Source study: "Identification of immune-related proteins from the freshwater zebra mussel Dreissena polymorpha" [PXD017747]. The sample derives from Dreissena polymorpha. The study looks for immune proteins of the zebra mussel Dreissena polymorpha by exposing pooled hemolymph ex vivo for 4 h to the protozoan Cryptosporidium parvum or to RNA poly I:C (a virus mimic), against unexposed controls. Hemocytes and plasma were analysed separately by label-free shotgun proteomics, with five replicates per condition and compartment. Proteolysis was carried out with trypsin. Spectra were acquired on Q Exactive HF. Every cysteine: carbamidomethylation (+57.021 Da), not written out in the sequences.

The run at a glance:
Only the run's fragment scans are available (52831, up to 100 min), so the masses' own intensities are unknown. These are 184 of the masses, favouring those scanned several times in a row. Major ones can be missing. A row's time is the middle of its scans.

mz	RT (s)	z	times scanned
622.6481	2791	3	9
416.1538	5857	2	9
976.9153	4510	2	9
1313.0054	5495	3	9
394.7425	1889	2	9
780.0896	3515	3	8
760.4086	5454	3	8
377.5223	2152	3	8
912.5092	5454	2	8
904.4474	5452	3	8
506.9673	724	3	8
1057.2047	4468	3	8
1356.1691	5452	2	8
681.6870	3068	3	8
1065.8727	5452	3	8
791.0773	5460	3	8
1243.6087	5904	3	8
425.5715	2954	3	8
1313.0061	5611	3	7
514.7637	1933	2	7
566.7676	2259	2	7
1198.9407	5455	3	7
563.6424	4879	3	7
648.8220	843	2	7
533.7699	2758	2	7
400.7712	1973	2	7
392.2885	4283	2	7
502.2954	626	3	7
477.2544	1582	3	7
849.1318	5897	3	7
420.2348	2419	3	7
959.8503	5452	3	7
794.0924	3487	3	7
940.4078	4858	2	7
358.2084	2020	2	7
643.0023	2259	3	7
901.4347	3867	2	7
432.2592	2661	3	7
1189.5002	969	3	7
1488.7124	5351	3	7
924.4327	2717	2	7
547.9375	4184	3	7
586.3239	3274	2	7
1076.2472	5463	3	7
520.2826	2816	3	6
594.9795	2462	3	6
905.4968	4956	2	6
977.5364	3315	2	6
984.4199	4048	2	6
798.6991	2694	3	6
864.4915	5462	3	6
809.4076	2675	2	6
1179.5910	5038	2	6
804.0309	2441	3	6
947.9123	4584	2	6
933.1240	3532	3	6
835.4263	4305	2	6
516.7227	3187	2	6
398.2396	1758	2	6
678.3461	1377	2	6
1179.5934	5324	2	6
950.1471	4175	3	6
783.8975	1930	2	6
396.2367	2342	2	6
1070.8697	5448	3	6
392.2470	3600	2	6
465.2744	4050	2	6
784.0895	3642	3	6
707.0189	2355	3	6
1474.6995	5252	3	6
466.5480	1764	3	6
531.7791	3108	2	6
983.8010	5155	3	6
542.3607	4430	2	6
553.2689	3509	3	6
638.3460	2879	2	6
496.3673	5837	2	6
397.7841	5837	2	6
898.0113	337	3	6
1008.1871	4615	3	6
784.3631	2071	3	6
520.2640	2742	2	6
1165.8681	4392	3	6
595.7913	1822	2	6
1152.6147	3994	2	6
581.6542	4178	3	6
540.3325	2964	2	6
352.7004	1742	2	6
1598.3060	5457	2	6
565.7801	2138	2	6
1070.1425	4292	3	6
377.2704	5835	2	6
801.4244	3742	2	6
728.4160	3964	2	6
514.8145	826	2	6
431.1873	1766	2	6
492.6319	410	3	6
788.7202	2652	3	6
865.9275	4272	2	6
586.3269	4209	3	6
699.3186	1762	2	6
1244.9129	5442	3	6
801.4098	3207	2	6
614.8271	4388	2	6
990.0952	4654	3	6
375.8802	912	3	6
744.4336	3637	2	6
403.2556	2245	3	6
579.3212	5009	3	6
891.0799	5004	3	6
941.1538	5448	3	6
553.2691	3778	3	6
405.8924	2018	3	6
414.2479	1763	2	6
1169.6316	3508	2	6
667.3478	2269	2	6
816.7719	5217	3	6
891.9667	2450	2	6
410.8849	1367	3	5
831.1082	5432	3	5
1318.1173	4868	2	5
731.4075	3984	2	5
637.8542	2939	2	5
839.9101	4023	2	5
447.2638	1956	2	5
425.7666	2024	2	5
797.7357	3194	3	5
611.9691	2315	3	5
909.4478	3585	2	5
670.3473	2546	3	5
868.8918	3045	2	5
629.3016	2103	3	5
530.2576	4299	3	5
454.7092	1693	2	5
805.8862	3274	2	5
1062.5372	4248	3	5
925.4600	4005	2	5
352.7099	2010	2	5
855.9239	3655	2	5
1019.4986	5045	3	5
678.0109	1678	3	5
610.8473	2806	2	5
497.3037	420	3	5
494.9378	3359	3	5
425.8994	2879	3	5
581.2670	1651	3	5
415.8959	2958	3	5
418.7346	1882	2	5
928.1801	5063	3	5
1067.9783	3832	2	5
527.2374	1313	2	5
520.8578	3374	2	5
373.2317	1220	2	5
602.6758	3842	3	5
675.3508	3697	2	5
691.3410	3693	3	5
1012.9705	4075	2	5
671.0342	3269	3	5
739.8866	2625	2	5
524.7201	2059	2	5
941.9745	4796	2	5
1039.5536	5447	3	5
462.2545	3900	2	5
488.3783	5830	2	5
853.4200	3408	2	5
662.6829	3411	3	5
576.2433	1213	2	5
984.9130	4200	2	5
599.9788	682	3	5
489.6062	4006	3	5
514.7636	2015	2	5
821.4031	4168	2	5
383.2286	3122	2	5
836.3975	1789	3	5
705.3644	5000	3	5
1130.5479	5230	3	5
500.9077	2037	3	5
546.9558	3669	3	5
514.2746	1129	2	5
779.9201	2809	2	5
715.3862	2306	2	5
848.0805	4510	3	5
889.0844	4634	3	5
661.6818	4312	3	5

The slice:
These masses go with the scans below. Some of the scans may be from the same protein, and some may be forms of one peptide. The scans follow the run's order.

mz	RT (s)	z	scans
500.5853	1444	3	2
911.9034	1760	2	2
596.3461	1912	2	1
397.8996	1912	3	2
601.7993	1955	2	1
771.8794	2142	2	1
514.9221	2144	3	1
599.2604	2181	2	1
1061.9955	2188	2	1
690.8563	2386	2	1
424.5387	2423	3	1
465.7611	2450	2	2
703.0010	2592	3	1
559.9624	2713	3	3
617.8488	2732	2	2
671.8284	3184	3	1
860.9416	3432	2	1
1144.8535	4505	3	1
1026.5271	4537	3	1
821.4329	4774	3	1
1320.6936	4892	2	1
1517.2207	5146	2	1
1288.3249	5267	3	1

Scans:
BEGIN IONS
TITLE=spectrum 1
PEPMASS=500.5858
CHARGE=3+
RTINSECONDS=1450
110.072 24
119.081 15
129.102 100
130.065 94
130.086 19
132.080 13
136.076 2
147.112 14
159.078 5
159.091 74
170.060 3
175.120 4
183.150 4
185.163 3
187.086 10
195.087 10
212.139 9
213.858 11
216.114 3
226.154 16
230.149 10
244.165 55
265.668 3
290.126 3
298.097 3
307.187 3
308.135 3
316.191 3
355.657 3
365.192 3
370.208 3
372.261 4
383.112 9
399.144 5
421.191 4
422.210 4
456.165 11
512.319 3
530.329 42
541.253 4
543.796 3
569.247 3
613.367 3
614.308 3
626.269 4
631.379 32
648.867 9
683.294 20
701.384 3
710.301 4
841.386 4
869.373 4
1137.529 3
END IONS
Top hit: TCHGLGGWTGTKPK, probability 0.99
Fragment annotation: 147.11 (y1); 244.17 (y2); 372.26 (y3); 530.33 (y5); 265.67 (y5^2+); 631.38 (y6); 316.19 (y6^2+); 399.14 (b3); 456.17 (b4); 569.25 (b5); 626.27 (b6); 683.29 (b7); 869.37 (b8); 129.10 (y1-H2O); 130.09 (y1-NH3); 226.15 (y2-H2O); 512.32 (y5-H2O); 613.37 (y6-H2O); 307.19 (y6-H2O^2+); 541.25 (a5); 159.08 (internal-TG); 195.09 (internal-HG); 212.14 (internal-TK-H2O); 230.15 (internal-TK); 298.10 (internal-CH); 365.19 (internal-HGLG); 110.07 (imm(H)); 159.09 (imm(W))

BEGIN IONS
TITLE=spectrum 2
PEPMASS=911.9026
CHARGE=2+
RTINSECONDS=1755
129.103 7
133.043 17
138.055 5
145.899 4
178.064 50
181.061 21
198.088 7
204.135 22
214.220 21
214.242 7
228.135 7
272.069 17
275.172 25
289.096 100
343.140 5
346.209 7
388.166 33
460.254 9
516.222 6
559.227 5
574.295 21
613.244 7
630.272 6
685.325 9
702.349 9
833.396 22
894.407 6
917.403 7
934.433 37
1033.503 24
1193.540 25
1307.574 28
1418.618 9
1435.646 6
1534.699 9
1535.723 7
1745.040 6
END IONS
Top hit: CQVQNCVTMQNNAAGK, probability 0.99
Fragment annotation: 204.14 (y2); 275.17 (y3); 346.21 (y4); 460.25 (y5); 574.30 (y6); 702.35 (y7); 833.40 (y8); 934.43 (y9); 1033.50 (y10); 1193.54 (y11); 1307.57 (y12); 1435.65 (y13); 1534.70 (y14); 289.10 (b2); 388.17 (b3); 516.22 (b4); 630.27 (b5); 129.10 (y1-H2O); 685.33 (y7-NH3); 917.40 (y9-NH3); 1418.62 (y13-NH3); 272.07 (b2-NH3); 613.24 (b5-NH3); 133.04 (a1); 228.14 (internal-QV)

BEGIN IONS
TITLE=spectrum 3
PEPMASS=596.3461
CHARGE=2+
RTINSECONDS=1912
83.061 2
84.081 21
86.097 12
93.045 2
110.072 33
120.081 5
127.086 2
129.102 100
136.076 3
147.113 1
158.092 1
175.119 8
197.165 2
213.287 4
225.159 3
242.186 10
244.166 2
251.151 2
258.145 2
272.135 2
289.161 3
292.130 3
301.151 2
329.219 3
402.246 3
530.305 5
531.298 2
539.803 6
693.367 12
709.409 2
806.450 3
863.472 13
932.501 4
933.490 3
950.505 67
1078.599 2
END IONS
Top hit: LKSGLYQINR, probability 0.99
Fragment annotation: 175.12 (y1); 289.16 (y2); 402.25 (y3); 530.31 (y4); 693.37 (y5); 806.45 (y6); 863.47 (y7); 950.51 (y8); 1078.60 (y9); 539.80 (y9^2+); 242.19 (b2); 329.22 (b3); 158.09 (y1-NH3); 272.14 (y2-NH3); 932.50 (y8-H2O); 225.16 (b2-NH3); 258.15 (internal-SGL); 292.13 (internal-YQ); 84.08 (imm(K-NH3)); 86.10 (imm(L/I)); 136.08 (imm(Y))

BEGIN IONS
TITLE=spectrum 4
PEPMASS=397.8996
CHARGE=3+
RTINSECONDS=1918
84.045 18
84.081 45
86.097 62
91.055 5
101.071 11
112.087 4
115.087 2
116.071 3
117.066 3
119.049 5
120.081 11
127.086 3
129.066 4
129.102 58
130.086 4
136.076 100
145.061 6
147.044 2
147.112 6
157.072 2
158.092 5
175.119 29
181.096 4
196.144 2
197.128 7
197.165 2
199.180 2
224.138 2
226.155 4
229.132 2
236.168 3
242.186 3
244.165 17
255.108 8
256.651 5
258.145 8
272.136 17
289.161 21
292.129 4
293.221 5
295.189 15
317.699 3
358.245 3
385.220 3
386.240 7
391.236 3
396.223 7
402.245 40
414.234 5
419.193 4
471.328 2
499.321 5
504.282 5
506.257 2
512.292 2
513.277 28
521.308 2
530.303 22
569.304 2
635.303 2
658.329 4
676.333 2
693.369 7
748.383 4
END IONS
Same neutral mass as scan 3, at another charge and at about the same time. Recurring here: that scan's b2, y1, y2, y3, y4 and y5.
Top hit: LKSGLYQINR, probability 0.98
Fragment annotation: 175.12 (y1); 289.16 (y2); 402.25 (y3); 530.30 (y4); 693.37 (y5); 242.19 (b2); 386.24 (b4); 499.32 (b5); 158.09 (y1-NH3); 272.14 (y2-NH3); 385.22 (y3-NH3); 512.29 (y4-H2O); 513.28 (y4-NH3); 676.33 (y5-NH3); 358.25 (a4); 471.33 (a5); 117.07 (internal-SG-CO); 145.06 (internal-SG); 258.15 (internal-SGL); 292.13 (internal-YQ); 84.05 (imm(Q-NH3)); 84.08 (imm(K-NH3)); 86.10 (imm(L/I)); 101.07 (imm(Q)); 112.09 (imm(R-NH3)); 136.08 (imm(Y))

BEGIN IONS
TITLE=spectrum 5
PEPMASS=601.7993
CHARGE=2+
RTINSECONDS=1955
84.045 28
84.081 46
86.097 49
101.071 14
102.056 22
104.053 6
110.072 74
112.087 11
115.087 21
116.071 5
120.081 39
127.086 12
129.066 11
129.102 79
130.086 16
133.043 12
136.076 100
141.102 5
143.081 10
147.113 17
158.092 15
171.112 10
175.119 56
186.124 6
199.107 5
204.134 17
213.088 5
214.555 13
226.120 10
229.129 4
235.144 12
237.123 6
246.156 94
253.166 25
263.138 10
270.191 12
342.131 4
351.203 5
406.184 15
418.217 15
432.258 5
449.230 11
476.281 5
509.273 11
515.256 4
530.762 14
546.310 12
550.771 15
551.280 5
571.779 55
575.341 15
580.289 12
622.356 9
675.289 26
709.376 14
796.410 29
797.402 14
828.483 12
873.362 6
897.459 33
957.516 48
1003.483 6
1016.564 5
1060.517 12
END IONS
Top hit: AAYTSYKGWR, probability 0.99
Fragment annotation: 175.12 (y1); 418.22 (y3); 546.31 (y4); 709.38 (y5); 796.41 (y6); 897.46 (y7); 449.23 (y7^2+); 1060.52 (y8); 530.76 (y8^2+); 143.08 (b2); 158.09 (y1-NH3); 115.09 (a2); 84.08 (imm(K-NH3)); 112.09 (imm(R-NH3)); 136.08 (imm(Y))

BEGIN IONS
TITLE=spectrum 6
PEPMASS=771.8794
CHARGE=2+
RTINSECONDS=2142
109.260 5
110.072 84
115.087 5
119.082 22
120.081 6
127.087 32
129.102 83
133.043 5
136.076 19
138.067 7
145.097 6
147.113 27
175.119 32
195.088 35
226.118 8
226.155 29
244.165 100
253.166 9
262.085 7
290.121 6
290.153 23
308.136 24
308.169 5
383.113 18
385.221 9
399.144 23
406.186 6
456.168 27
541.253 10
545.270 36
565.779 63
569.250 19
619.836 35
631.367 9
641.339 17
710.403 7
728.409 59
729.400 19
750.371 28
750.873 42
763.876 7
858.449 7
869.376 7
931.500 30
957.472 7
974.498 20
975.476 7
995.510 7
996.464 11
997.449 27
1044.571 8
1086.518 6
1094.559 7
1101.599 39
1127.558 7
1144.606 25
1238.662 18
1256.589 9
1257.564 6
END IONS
Relative to scan 1, this peptide measures about 43.01 Da heavier. The peaks in common include scan 1's b3, b4, b5, b8, y1 and y2.
Top hit: TCHGLGGWTGTK(+43.01)PK, probability 0.85
Fragment annotation: 147.11 (y1); 244.17 (y2); 974.50 (y9); 1144.61 (y11); 641.34 (y12^2+); 262.09 (b2); 399.14 (b3); 456.17 (b4); 569.25 (b5); 869.38 (b8); 129.10 (y1-H2O); 226.16 (y2-H2O); 957.47 (y9-NH3); 541.25 (a5); 308.17 (internal-HGL); 110.07 (imm(H)); 133.04 (imm(C(cam)))

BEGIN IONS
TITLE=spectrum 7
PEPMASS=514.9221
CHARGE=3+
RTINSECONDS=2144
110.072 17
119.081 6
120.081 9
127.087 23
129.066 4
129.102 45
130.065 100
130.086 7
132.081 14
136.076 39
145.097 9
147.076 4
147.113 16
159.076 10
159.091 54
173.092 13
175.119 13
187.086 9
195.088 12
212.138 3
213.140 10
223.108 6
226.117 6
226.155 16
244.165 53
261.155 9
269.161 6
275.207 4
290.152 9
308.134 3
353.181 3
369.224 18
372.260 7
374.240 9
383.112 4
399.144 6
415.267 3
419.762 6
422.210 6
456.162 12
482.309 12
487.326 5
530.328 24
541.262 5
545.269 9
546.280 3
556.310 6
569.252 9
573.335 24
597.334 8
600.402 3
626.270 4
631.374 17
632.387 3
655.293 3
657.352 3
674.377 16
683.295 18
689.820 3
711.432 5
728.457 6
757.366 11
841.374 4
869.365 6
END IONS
Same neutral mass as scan 6, in a different charge state and at about the same time. Shared peaks include that scan's b3, b4, b5, b8, y1 and y2.
Top hit: TCHGLGGWTGTK(+43.01)PK, probability 0.90
Fragment annotation: 147.11 (y1); 244.17 (y2); 415.27 (y3); 573.34 (y5); 674.38 (y6); 399.14 (b3); 456.16 (b4); 569.25 (b5); 626.27 (b6); 683.30 (b7); 869.37 (b8); 129.10 (y1-H2O); 130.09 (y1-NH3); 226.16 (y2-H2O); 556.31 (y5-NH3); 657.35 (y6-NH3); 689.82 (b13-H2O^2+); 655.29 (a7); 841.37 (a8); 110.07 (imm(H)); 159.09 (imm(W))

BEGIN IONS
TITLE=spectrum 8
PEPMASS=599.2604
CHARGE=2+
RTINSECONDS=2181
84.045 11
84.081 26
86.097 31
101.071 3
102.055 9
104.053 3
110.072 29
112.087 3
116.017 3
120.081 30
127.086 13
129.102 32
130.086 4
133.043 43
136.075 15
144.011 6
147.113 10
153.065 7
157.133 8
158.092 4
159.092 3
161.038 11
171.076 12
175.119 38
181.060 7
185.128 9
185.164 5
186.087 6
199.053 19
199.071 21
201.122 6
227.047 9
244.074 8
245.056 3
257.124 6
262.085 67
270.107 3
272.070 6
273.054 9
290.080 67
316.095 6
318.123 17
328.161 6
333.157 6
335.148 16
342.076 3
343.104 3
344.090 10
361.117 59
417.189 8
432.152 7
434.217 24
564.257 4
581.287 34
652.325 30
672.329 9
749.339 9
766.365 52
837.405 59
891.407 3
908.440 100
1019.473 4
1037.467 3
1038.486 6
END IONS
Top hit: CEAANAFVCR, probability 0.99
Fragment annotation: 175.12 (y1); 335.15 (y2); 434.22 (y3); 581.29 (y4); 652.33 (y5); 766.37 (y6); 837.41 (y7); 908.44 (y8); 290.08 (b2); 361.12 (b3); 432.15 (b4); 158.09 (y1-NH3); 318.12 (y2-NH3); 417.19 (y3-NH3); 564.26 (y4-NH3); 749.34 (y6-NH3); 891.41 (y8-NH3); 1019.47 (y9-H2O); 272.07 (b2-H2O); 343.10 (b3-H2O); 133.04 (a1); 262.09 (a2); 186.09 (internal-AN); 257.12 (internal-AAN); 328.16 (internal-AANA); 333.16 (internal-NAF); 84.05 (imm(E-H2O)); 102.06 (imm(E)); 112.09 (imm(R-NH3)); 120.08 (imm(F))

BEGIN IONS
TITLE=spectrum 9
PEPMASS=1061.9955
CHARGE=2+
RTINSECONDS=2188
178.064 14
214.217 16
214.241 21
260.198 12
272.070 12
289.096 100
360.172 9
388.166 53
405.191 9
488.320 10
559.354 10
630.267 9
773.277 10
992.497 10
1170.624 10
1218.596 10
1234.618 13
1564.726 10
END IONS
Top hit: CQVQNCVTM(+15.99)QNNAAGK(+43.01)LK, probability 0.40
Fragment annotation: 260.20 (y2); 488.32 (y4); 559.35 (y5); 1234.62 (y11); 289.10 (b2); 388.17 (b3); 630.27 (b5); 1170.62 (y11-CH4SO); 272.07 (b2-NH3); 773.28 (b6-NH3); 360.17 (a3)

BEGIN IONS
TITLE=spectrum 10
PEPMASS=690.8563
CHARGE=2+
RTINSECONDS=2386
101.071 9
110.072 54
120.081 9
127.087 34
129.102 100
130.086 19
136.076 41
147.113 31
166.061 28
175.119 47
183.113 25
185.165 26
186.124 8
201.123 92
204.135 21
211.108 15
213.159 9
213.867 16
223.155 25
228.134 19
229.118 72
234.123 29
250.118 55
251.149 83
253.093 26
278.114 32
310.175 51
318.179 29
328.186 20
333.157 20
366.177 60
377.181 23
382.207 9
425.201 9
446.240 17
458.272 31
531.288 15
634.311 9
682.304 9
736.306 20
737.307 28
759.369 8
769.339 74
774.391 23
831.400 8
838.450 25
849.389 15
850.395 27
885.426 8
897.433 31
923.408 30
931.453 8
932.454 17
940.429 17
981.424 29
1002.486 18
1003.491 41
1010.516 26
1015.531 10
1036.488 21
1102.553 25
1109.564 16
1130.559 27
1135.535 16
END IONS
Top hit: LHDIQGWNVNGK, probability 0.99
Fragment annotation: 147.11 (y1); 204.14 (y2); 318.18 (y3); 531.29 (y5); 774.39 (y7); 1015.53 (y9); 1130.56 (y10); 634.31 (y11^2+); 251.15 (b2); 366.18 (b3); 129.10 (y1-H2O); 130.09 (y1-NH3); 186.12 (y2-H2O); 885.43 (y8-NH3); 223.16 (a2); 101.07 (imm(Q)); 110.07 (imm(H))

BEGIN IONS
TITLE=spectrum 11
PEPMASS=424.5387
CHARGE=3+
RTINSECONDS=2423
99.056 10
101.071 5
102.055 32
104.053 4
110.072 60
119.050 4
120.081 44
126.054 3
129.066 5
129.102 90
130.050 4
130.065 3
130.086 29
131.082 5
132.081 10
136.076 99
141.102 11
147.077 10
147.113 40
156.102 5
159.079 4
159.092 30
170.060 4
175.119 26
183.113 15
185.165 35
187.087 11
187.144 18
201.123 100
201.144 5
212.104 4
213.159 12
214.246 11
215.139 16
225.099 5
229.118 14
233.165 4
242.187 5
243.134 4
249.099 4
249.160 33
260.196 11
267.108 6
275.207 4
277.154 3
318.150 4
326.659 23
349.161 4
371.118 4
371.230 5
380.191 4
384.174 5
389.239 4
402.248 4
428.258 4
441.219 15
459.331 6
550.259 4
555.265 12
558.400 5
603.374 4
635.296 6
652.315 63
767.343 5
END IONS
Top hit: DLYLDPNHER, probability 0.99
Fragment annotation: 175.12 (y1); 441.22 (y3); 555.27 (y4); 652.32 (y5); 326.66 (y5^2+); 767.34 (y6); 384.17 (y6^2+); 229.12 (b2); 635.30 (y5-NH3); 318.15 (y5-NH3^2+); 201.12 (a2); 212.10 (internal-PN); 249.10 (internal-HE-H2O); 249.16 (internal-LY-CO); 267.11 (internal-HE); 277.15 (internal-LY); 349.16 (internal-PNH); 102.06 (imm(E)); 110.07 (imm(H)); 136.08 (imm(Y))

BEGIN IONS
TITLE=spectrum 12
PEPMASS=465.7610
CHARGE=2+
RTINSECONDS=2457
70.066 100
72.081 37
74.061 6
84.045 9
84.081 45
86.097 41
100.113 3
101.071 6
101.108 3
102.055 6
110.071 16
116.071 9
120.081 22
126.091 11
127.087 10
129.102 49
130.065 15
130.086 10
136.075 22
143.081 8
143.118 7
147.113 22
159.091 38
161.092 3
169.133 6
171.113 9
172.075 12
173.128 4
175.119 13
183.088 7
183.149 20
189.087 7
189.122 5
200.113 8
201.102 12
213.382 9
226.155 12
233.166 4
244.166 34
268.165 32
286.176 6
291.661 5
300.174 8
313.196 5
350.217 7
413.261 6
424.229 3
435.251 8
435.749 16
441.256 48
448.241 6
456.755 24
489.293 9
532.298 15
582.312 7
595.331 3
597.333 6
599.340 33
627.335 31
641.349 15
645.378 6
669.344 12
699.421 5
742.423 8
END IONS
Top hit: STPIWK(+43.01)R, probability 0.35
Fragment annotation: 175.12 (y1); 532.30 (y3); 645.38 (y4); 742.42 (y5); 189.09 (b2); 161.09 (a2); 456.76 (parent-H2O^2+); 70.07 (imm(P)); 74.06 (imm(T)); 86.10 (imm(L/I)); 159.09 (imm(W))

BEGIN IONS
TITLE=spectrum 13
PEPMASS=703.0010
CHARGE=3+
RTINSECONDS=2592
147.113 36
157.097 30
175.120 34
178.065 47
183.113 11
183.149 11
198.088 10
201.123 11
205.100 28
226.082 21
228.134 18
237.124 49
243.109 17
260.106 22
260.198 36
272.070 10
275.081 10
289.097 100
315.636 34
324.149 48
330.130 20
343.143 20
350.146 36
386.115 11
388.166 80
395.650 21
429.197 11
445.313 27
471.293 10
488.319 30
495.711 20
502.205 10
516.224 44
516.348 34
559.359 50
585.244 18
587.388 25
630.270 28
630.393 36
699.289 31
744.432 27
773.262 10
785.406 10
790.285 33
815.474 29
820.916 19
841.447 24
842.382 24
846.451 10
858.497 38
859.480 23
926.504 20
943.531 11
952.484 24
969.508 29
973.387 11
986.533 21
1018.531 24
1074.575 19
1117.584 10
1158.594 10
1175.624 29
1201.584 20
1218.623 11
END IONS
Relative to scan 2, this peptide measures about 284.19 Da heavier. The peaks in common include scan 2's b2, b3, b4 and b5. Shifted by that mass: scan 2's y2 to 488.32 (y4 here), y3 to 559.36 (y5 here), y4 to 630.39 (y6 here), y5 to 744.43 (y7 here), y7 to 986.53 (y9 here).
Top hit: CQVQNCVTMQNNAAGK(+43.01)LK, probability 0.90
Fragment annotation: 147.11 (y1); 260.20 (y2); 488.32 (y4); 559.36 (y5); 630.39 (y6); 744.43 (y7); 986.53 (y9); 1117.58 (y10); 1218.62 (y11); 289.10 (b2); 388.17 (b3); 516.22 (b4); 630.27 (b5); 790.29 (b6); 471.29 (y4-NH3); 841.45 (y8-NH3); 969.51 (y9-NH3); 1201.58 (y11-NH3); 272.07 (b2-NH3); 773.26 (b6-NH3); 973.39 (b8-NH3); 183.11 (internal-VT-H2O); 201.12 (internal-VT); 228.13 (internal-QV); 243.11 (internal-QN); 260.11 (internal-CV); 275.08 (internal-NC); 502.21 (internal-VQNC)

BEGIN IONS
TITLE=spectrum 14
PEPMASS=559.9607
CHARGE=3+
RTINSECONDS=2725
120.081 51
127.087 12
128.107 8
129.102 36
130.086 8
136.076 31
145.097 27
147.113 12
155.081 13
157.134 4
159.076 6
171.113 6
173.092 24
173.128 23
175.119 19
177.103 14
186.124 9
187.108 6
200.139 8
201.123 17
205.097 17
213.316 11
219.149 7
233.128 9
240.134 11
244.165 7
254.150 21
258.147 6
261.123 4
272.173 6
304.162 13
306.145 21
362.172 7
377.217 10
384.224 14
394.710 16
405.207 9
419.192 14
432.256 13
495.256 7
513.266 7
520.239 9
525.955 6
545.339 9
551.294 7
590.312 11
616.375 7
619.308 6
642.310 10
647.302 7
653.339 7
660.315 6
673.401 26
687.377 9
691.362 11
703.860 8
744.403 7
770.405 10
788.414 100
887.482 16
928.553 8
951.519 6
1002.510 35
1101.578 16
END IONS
Top hit: ATVTGFVDVPTGKEEK, probability 0.99
Fragment annotation: 147.11 (y1); 590.31 (y5); 691.36 (y6); 788.41 (y7); 394.71 (y7^2+); 887.48 (y8); 1002.51 (y9); 1101.58 (y10); 551.29 (y10^2+); 653.34 (y12^2+); 703.86 (y13^2+); 173.09 (b2); 129.10 (y1-H2O); 130.09 (y1-NH3); 258.15 (y2-H2O); 770.41 (y7-H2O); 155.08 (b2-H2O); 254.15 (b3-H2O); 145.10 (a2); 244.17 (a3); 159.08 (internal-TG); 173.13 (internal-TV-CO); 177.10 (internal-GF-CO); 186.12 (internal-GK); 201.12 (internal-TV); 205.10 (internal-GF); 306.15 (internal-TGF); 362.17 (internal-FVD); 384.22 (internal-PTGK); 419.19 (internal-GFVD); 513.27 (internal-PTGKE); 642.31 (internal-PTGKEE); 120.08 (imm(F))

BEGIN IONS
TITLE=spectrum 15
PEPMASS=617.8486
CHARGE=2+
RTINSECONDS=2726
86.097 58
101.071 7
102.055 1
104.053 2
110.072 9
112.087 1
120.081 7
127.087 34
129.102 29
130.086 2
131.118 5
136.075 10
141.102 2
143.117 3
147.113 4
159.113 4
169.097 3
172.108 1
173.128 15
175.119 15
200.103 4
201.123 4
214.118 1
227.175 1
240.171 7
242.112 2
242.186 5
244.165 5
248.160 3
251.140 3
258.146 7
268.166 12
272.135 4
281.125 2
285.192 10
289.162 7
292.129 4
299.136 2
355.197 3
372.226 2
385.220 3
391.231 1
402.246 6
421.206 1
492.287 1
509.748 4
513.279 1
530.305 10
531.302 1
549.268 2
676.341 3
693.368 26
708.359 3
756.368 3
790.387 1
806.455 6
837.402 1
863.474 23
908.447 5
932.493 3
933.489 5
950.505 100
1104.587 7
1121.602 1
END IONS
Against scan 3, the neutral mass is about 43.01 Da heavier. The peaks in common include that scan's y1, y2, y3, y4, y5, y6, y7 and y8. Shifted by that mass: that scan's b2 to 285.19, b3 to 372.23, y9 to 1121.60.
Top hit: LK(+43.01)SGLYQINR, probability 0.90
Fragment annotation: 175.12 (y1); 289.16 (y2); 402.25 (y3); 530.31 (y4); 693.37 (y5); 806.46 (y6); 863.47 (y7); 950.51 (y8); 1121.60 (y9); 285.19 (b2); 372.23 (b3); 272.14 (y2-NH3); 385.22 (y3-NH3); 513.28 (y4-NH3); 676.34 (y5-NH3); 932.49 (y8-H2O); 1104.59 (y9-NH3); 268.17 (b2-NH3); 355.20 (b3-NH3); 258.15 (internal-SGL); 292.13 (internal-YQ); 421.21 (internal-SGLY); 86.10 (imm(L/I)); 101.07 (imm(Q)); 112.09 (imm(R-NH3)); 136.08 (imm(Y))

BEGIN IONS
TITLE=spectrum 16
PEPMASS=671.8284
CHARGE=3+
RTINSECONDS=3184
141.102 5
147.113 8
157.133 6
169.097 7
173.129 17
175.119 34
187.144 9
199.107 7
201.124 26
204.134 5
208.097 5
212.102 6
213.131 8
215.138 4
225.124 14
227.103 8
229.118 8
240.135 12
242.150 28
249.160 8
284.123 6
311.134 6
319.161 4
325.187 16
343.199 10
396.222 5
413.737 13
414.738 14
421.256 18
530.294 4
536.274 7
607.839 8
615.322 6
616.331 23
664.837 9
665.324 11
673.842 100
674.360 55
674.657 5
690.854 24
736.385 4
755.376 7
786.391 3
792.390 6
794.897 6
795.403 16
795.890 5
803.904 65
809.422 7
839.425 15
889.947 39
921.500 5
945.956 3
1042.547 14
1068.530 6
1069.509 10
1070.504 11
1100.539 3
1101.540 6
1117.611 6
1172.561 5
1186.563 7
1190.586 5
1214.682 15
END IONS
Top hit: no confident match

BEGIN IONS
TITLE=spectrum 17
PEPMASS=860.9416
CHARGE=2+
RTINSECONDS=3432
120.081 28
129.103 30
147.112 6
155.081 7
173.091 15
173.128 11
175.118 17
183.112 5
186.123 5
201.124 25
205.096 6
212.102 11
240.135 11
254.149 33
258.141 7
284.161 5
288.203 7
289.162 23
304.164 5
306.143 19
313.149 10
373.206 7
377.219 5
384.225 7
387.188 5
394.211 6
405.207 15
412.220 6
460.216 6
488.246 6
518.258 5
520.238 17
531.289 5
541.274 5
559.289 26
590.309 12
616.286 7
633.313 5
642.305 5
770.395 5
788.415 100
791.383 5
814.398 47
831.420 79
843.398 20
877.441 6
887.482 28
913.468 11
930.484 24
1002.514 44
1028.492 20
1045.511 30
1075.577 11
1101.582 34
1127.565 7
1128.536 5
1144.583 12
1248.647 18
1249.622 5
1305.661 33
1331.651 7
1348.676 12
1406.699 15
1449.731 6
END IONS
Against scan 14, the neutral mass is about 43.01 Da heavier. The peaks in common include that scan's b2 and y1. Shifted by that mass: that scan's y5 to 633.31, y7 to 831.42, y8 to 930.48, y9 to 1045.51, y10 to 1144.58.
Top hit: ATVTGFVDVPTGK(+43.01)EEK, probability 0.85
Fragment annotation: 147.11 (y1); 633.31 (y5); 831.42 (y7); 930.48 (y8); 1045.51 (y9); 1144.58 (y10); 1348.68 (y12); 1449.73 (y13); 173.09 (b2); 373.21 (b4); 791.38 (b8); 129.10 (y1-H2O); 258.14 (y2-H2O); 387.19 (y3-H2O); 616.29 (y5-NH3); 814.40 (y7-NH3); 913.47 (y8-NH3); 1028.49 (y9-NH3); 1331.65 (y12-NH3); 155.08 (b2-H2O); 254.15 (b3-H2O); 412.22 (b5-H2O); 559.29 (b6-H2O); 1127.57 (b12-H2O); 173.13 (internal-TV-CO); 183.11 (internal-TV-H2O); 201.12 (internal-TV); 205.10 (internal-GF); 304.16 (internal-GFV); 306.14 (internal-TGF); 120.08 (imm(F))

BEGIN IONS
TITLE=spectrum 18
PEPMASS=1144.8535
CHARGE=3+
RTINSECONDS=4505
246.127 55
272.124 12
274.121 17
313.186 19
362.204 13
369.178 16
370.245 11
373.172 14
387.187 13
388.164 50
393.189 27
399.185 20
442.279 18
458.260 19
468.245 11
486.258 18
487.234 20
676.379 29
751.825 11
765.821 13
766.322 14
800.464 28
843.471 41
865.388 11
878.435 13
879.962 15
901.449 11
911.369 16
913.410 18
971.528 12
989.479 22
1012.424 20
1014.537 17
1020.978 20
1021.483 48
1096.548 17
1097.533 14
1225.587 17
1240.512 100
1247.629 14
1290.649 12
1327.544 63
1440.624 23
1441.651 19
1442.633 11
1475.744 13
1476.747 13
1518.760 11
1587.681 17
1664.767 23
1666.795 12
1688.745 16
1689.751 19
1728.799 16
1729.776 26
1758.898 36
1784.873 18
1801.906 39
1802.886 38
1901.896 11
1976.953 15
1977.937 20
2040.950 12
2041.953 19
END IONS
Top hit: CINVYCQFNHGHVLTFLSPMTSGCVDMSR with an M+2 precursor, probability 0.90
Fragment annotation: 393.19 (y3); 911.37 (y8); 1012.42 (y9); 1240.51 (y11); 1327.54 (y12); 1440.62 (y13); 1587.68 (y14); 1688.75 (y15); 274.12 (b2); 388.16 (b3); 487.23 (b4); 765.82 (b12^2+); 913.41 (b15-H2O^2+); 246.13 (a2); 766.32 (b12^2+ iso1); 1689.75 (y15 iso1)

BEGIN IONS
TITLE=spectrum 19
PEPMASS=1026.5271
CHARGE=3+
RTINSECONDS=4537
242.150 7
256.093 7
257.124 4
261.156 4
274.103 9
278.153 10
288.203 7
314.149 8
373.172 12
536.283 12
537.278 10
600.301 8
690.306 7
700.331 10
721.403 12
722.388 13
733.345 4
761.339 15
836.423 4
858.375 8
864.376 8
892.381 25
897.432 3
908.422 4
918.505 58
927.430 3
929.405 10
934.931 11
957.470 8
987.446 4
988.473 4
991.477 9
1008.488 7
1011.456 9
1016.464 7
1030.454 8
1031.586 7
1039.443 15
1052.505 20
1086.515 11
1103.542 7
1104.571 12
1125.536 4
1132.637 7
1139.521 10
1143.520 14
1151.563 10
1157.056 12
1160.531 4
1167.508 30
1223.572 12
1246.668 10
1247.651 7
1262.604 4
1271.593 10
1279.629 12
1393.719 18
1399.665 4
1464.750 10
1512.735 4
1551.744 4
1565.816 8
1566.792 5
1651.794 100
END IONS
Top hit: HDGKQYEATIQQITAFNTLPVSVQFNK, probability 0.99
Fragment annotation: 261.16 (y2); 536.28 (y4); 722.39 (y6); 918.51 (y8); 1031.59 (y9); 1132.64 (y10); 1246.67 (y11); 1565.82 (y14); 858.38 (b7); 929.41 (b8); 1030.45 (b9); 1271.59 (b11); 1399.67 (b12); 700.33 (b12^2+); 1512.74 (b13); 1247.65 (y22-H2O^2+); 1125.54 (b10-H2O)

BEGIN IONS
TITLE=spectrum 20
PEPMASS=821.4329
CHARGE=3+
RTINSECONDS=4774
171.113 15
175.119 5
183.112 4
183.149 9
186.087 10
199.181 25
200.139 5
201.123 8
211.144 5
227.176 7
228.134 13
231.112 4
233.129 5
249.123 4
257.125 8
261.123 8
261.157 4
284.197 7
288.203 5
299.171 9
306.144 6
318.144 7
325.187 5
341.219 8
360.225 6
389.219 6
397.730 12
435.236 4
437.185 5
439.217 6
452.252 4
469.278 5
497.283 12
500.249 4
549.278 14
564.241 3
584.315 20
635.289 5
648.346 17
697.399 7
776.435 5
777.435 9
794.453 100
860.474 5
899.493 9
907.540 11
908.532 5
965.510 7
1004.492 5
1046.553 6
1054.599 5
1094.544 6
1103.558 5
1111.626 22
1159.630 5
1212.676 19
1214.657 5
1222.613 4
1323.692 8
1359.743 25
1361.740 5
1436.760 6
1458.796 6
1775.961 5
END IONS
Top hit: GILNAAM(+15.99)GPYVFTGFIPLSHNVK, probability 0.99
Fragment annotation: 360.23 (y3); 497.28 (y4); 584.32 (y5); 697.40 (y6); 794.45 (y7); 397.73 (y7^2+); 907.54 (y8); 1054.60 (y9); 1111.63 (y10); 1212.68 (y11); 1359.74 (y12); 1775.96 (y16); 171.11 (b2); 284.20 (b3); 469.28 (b5); 1004.49 (b10); 1103.56 (b11); 776.44 (y7-H2O); 389.22 (y7-NH3^2+); 452.25 (b5-NH3); 183.11 (internal-LS-H2O); 183.15 (internal-IP-CO); 186.09 (internal-NA); 199.18 (internal-IL-CO); 200.14 (internal-LN-CO); 201.12 (internal-LS); 211.14 (internal-IP); 227.18 (internal-IL); 228.13 (internal-LN); 231.11 (internal-FT-H2O); 233.13 (internal-PY-CO); 249.12 (internal-FT); 257.13 (internal-NAA); 261.12 (internal-PY); 299.17 (internal-LNA); 306.14 (internal-FTG); 318.14 (internal-GPY); 341.22 (internal-ILN); 435.24 (internal-PLSH); 549.28 (internal-PLSHN); 648.35 (internal-PLSHNV)

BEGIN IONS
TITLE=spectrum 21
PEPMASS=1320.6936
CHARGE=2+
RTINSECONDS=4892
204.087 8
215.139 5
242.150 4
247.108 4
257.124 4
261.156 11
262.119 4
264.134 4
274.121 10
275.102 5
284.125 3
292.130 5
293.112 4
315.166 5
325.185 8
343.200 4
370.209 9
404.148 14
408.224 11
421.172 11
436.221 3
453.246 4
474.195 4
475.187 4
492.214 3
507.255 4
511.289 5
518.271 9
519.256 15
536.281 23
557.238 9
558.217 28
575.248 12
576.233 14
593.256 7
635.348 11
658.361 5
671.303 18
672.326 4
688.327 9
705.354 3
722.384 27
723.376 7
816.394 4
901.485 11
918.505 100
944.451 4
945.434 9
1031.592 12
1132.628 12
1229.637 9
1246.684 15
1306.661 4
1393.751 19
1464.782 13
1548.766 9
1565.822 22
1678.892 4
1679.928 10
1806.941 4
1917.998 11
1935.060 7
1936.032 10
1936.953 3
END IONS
Against scan 19, the neutral mass is about 437.19 Da lighter. Recurring here: that scan's y2, y4, y6, y8, y9, y10, y11 and y14. Shifted by that mass: scan 19's b8 to 492.21 (b4 here), b9 to 593.26 (b5 here).
Top hit: QYEATIQQITAFNTLPVSVQFNK, probability 0.99
Fragment annotation: 261.16 (y2); 408.22 (y3); 536.28 (y4); 635.35 (y5); 722.38 (y6); 918.51 (y8); 1031.59 (y9); 1132.63 (y10); 1246.68 (y11); 1393.75 (y12); 1464.78 (y13); 1565.82 (y14); 1678.89 (y15); 1935.06 (y17); 292.13 (b2); 421.17 (b3); 492.21 (b4); 593.26 (b5); 518.27 (y4-H2O); 519.26 (y4-NH3); 705.35 (y6-NH3); 901.49 (y8-NH3); 1918.00 (y17-NH3); 274.12 (b2-H2O); 275.10 (b2-NH3); 404.15 (b3-NH3); 474.20 (b4-H2O); 475.19 (b4-NH3); 575.25 (b5-H2O); 576.23 (b5-NH3); 688.33 (b6-H2O); 816.39 (b7-H2O); 944.45 (b8-H2O); 945.43 (b8-NH3); 1229.64 (b11-H2O); 264.13 (a2); 215.14 (internal-TI); 242.15 (internal-IQ); 257.12 (internal-QQ); 262.12 (internal-FN); 293.11 (internal-YE); 315.17 (internal-SVQ); 325.19 (internal-TIQ-H2O); 343.20 (internal-TIQ); 370.21 (internal-IQQ); 511.29 (internal-PVSVQ); 658.36 (internal-PVSVQF)

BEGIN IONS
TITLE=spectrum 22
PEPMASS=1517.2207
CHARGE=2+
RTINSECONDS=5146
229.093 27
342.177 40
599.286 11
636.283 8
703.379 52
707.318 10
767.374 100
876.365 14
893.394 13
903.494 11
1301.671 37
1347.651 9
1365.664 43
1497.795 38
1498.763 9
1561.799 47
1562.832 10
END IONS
Top hit: NNLMYAWYDLSTPVPVSDSLPAAM(+15.99)FSK, probability 0.90
Fragment annotation: 599.29 (y5); 767.37 (y7); 1365.66 (y13); 1561.80 (y15); 229.09 (b2); 342.18 (b3); 636.28 (b5); 707.32 (b6); 893.39 (b7); 703.38 (y7-CH4SO); 903.49 (y9-CH4SO); 1301.67 (y13-CH4SO); 1347.65 (y13-H2O); 1497.80 (y15-CH4SO); 876.37 (b7-NH3)

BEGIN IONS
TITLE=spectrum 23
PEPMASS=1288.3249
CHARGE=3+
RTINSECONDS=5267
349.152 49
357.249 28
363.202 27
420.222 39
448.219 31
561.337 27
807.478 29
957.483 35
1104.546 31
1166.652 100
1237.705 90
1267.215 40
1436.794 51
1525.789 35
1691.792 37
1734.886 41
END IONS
Top hit: FSNVPLSVQFNANVEYQGPINSAM(+15.99)APYVFVGFIPK with an M+2 precursor, probability 0.50
Fragment annotation: 357.25 (y3); 561.34 (y5); 807.48 (y7); 1166.65 (y10); 1237.71 (y11); 349.15 (b3); 448.22 (b4); 1525.79 (y14-NH3); 420.22 (a4)

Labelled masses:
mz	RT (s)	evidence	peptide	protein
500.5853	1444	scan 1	TCHGLGGWTGTKPK	Sushi domain-containing protein (A0A9D4LH93)
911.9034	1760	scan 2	CQVQNCVTMQNNAAGK	Sushi domain-containing protein (A0A9D4LH93)
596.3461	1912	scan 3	LKSGLYQINR	Sushi domain-containing protein (A0A9D4LH93)
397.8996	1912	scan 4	LKSGLYQINR	Sushi domain-containing protein (A0A9D4LH93)
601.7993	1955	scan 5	AAYTSYKGWR	Sushi domain-containing protein (A0A9D4LH93)
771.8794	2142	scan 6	TCHGLGGWTGTK(+43.01)PK	Sushi domain-containing protein (A0A9D4LH93)
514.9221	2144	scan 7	TCHGLGGWTGTK(+43.01)PK	Sushi domain-containing protein (A0A9D4LH93)
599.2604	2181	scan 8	CEAANAFVCR	Apple domain-containing protein (A0A9D4C9F4)
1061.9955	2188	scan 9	CQVQNCVTM(+15.99)QNNAAGK(+43.01)LK (only a guess)	Sushi domain-containing protein (A0A9D4LH93), if the peptide is right
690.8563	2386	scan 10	LHDIQGWNVNGK	Sushi domain-containing protein (A0A9D4LH93)
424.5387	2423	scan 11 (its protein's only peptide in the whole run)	DLYLDPNHER	t-SNARE coiled-coil homology domain-containing protein (A0A9D4KWU9) (rests on one peptide)
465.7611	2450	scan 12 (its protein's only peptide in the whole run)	STPIWK(+43.01)R (only a guess)	Uncharacterized protein (A0A9D4JBJ7), if the peptide is right (rests on one peptide)
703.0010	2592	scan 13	CQVQNCVTMQNNAAGK(+43.01)LK	Sushi domain-containing protein (A0A9D4LH93)
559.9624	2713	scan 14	ATVTGFVDVPTGKEEK	Cathepsin L (A0A9D4D7B4)
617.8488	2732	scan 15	LK(+43.01)SGLYQINR	Sushi domain-containing protein (A0A9D4LH93)
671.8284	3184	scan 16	unknown	-
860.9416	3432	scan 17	ATVTGFVDVPTGK(+43.01)EEK	Cathepsin L (A0A9D4D7B4)
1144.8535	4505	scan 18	CINVYCQFNHGHVLTFLSPMTSGCVDMSR with an M+2 precursor	Sushi domain-containing protein (A0A9D4LH93)
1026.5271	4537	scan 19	HDGKQYEATIQQITAFNTLPVSVQFNK	Sushi domain-containing protein (A0A9D4LH93)
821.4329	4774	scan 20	GILNAAM(+15.99)GPYVFTGFIPLSHNVK	Sushi domain-containing protein (A0A9D4LH93)
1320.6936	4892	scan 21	QYEATIQQITAFNTLPVSVQFNK	Sushi domain-containing protein (A0A9D4LH93)
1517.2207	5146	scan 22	NNLMYAWYDLSTPVPVSDSLPAAM(+15.99)FSK	Sushi domain-containing protein (A0A9D4LH93)
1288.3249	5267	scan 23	FSNVPLSVQFNANVEYQGPINSAM(+15.99)APYVFVGFIPK with an M+2 precursor (uncertain)	Sushi domain-containing protein (A0A9D4LH93), if the peptide is right

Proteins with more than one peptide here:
- Scans 1, 2, 3, 4, 5, 6, 7, 10, 13, 15, 18, 19, 20, 21 and 22: 11 peptides of Sushi domain-containing protein (DPMN_100300, A0A9D4LH93). These scans cover residues 49-77, 146-157, 291-330, 379-405, 411-433 and 468-504 of its 611 residues. Scans 9 and 23 may belong here too.